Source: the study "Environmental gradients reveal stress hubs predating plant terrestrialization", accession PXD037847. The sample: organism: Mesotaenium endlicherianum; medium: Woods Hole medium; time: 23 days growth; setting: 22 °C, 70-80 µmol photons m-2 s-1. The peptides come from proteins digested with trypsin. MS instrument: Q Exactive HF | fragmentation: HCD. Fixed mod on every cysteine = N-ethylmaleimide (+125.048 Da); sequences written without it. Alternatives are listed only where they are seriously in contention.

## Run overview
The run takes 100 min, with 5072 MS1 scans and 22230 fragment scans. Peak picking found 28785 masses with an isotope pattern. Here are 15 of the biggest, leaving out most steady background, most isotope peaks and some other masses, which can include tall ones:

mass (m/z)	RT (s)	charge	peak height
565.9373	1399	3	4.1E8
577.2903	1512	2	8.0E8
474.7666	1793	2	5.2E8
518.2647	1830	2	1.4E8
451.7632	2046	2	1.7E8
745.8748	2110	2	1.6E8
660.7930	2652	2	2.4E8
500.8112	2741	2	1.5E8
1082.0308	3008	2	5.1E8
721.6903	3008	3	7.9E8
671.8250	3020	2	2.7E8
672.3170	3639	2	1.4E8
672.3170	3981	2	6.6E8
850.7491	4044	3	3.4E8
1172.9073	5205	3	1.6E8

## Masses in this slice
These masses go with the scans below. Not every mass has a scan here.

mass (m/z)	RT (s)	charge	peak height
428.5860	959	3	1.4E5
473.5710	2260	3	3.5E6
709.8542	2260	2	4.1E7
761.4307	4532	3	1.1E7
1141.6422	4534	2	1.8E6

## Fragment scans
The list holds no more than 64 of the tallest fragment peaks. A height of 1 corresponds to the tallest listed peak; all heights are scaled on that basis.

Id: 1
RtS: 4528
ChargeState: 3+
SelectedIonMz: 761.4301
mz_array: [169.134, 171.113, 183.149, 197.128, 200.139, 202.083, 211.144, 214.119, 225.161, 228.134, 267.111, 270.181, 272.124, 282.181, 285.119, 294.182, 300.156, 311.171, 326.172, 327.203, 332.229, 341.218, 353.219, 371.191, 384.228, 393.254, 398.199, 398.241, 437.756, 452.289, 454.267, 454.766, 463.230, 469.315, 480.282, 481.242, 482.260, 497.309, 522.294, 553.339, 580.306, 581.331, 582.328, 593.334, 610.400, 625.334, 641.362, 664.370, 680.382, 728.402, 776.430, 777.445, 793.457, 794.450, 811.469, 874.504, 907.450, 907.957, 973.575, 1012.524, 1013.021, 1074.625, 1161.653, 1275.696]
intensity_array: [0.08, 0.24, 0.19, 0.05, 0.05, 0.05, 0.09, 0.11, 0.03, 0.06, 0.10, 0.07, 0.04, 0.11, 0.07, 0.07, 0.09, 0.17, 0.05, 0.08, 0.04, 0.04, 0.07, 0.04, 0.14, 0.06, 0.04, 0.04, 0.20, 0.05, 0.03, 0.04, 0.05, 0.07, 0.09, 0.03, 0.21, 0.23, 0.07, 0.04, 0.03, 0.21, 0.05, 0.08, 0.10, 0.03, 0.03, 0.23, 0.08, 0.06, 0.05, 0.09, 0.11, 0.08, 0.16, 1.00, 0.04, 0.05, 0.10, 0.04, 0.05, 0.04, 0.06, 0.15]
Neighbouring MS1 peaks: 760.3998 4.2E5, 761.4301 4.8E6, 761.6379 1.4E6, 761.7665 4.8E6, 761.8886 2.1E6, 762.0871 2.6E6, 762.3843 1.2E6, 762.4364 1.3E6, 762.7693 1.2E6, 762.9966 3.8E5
Proposed sequence: AVVNIISNPVNSTVPIAAEVFK
Match probability: 99%
Fragment matches: y2 = 294.182 | y3 = 393.254 | y3^2+ = 197.128 | y4 = 522.294 | y5 = 593.334 | y6 = 664.370 | y7 = 777.445 | y8 = 874.504 | y8^2+ = 437.756 | y9 = 973.575 | y10 = 1074.625 | y11 = 1161.653 | y11^2+ = 581.331 | y12 = 1275.696 | b2 = 171.113 | b3 = 270.181 | b4 = 384.228 | b5 = 497.309 | b6 = 610.400 | b8 = 811.469 | b5-17 = 480.282 | b8-18 = 793.457 | b8-17 = 794.450 | a5 = 469.315 | internal-PI-28 = 183.149 | internal-NI-28 = 200.139 | internal-SN = 202.083 | internal-PI = 211.144 | internal-VN = 214.119 | internal-NI = 228.134 | internal-AAE = 272.124 | internal-PIA = 282.181 | internal-AEV = 300.156 | internal-NPV = 311.171 | internal-VNI = 327.203 | internal-NII = 341.218 | internal-PIAA = 353.219 | internal-AAEV = 371.191 | internal-PIAAE = 482.260

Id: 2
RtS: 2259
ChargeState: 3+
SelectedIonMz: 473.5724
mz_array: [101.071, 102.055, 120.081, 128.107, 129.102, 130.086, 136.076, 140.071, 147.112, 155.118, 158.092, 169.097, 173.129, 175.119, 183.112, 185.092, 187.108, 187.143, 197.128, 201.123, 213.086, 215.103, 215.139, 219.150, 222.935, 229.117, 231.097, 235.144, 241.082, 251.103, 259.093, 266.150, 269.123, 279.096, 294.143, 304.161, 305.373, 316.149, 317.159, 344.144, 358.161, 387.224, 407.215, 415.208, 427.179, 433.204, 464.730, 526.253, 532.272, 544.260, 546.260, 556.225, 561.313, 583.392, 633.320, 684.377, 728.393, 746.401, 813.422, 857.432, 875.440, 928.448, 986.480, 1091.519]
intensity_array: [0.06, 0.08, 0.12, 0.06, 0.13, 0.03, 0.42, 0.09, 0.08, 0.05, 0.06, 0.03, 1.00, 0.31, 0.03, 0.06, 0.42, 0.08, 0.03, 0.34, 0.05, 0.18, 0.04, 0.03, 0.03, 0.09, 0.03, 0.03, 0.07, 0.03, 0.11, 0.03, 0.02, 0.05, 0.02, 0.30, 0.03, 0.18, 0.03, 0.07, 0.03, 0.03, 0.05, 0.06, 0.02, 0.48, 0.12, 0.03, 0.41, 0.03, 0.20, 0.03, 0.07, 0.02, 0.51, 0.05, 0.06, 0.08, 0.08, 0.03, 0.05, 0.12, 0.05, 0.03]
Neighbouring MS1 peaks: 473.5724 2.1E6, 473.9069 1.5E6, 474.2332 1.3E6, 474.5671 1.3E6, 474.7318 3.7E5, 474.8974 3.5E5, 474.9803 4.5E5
Proposed sequence: TVDVEELTVEER
Match probability: 99%
Fragment matches: y1 = 175.119 | y2 = 304.161 | y3 = 433.204 | y4 = 532.272 | y5 = 633.320 | y6 = 746.401 | y7 = 875.440 | b2 = 201.123 | b3 = 316.149 | b5 = 544.260 | y1-17 = 158.092 | y6-18 = 728.393 | y7-18 = 857.432 | y8-18 = 986.480 | b2-18 = 183.112 | b5-18 = 526.253 | a2 = 173.129 | internal-VD-28 = 187.108 | internal-LT-28 = 187.143 | internal-LT-18 = 197.128 | internal-VD = 215.103 | internal-LT = 215.139 | internal-VE = 229.117 | internal-EE-28 = 231.097 | internal-EE-18 = 241.082 | internal-EE = 259.093 | internal-DVE = 344.144 | internal-VEE = 358.161 | E immonium = 102.055

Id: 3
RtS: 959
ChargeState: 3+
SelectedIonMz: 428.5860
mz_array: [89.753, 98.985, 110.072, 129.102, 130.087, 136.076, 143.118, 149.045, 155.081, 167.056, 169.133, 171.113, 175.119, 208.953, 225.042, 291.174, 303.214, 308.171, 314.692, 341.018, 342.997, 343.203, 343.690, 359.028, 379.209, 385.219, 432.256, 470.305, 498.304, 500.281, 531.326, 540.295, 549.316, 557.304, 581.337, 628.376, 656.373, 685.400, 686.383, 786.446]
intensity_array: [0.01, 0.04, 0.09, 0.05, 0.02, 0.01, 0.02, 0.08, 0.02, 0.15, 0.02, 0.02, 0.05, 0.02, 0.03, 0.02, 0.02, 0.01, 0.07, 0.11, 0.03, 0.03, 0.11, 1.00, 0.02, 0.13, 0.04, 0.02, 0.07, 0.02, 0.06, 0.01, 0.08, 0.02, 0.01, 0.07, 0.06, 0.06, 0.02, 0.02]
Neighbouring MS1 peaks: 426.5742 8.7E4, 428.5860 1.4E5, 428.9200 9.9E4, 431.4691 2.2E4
Proposed sequence: RVEITGPVERK
Match probability: 99%
Fragment matches: y2 = 303.214 | y3 = 432.256 | y4 = 531.326 | y5 = 628.376 | y5^2+ = 314.692 | y6 = 685.400 | y6^2+ = 343.203 | y7 = 786.446 | b3 = 385.219 | b4 = 498.304 | b6 = 656.373 | y1-18 = 129.102 | y1-17 = 130.087 | b5-18 = 581.337 | b5-18^2+ = 291.174 | a4 = 470.305

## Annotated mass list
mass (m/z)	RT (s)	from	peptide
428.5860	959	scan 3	RVEITGPVERK
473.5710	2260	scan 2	TVDVEELTVEER
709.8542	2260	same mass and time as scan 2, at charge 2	TVDVEELTVEER
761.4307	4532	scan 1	AVVNIISNPVNSTVPIAAEVFK
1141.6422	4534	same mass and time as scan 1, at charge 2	AVVNIISNPVNSTVPIAAEVFK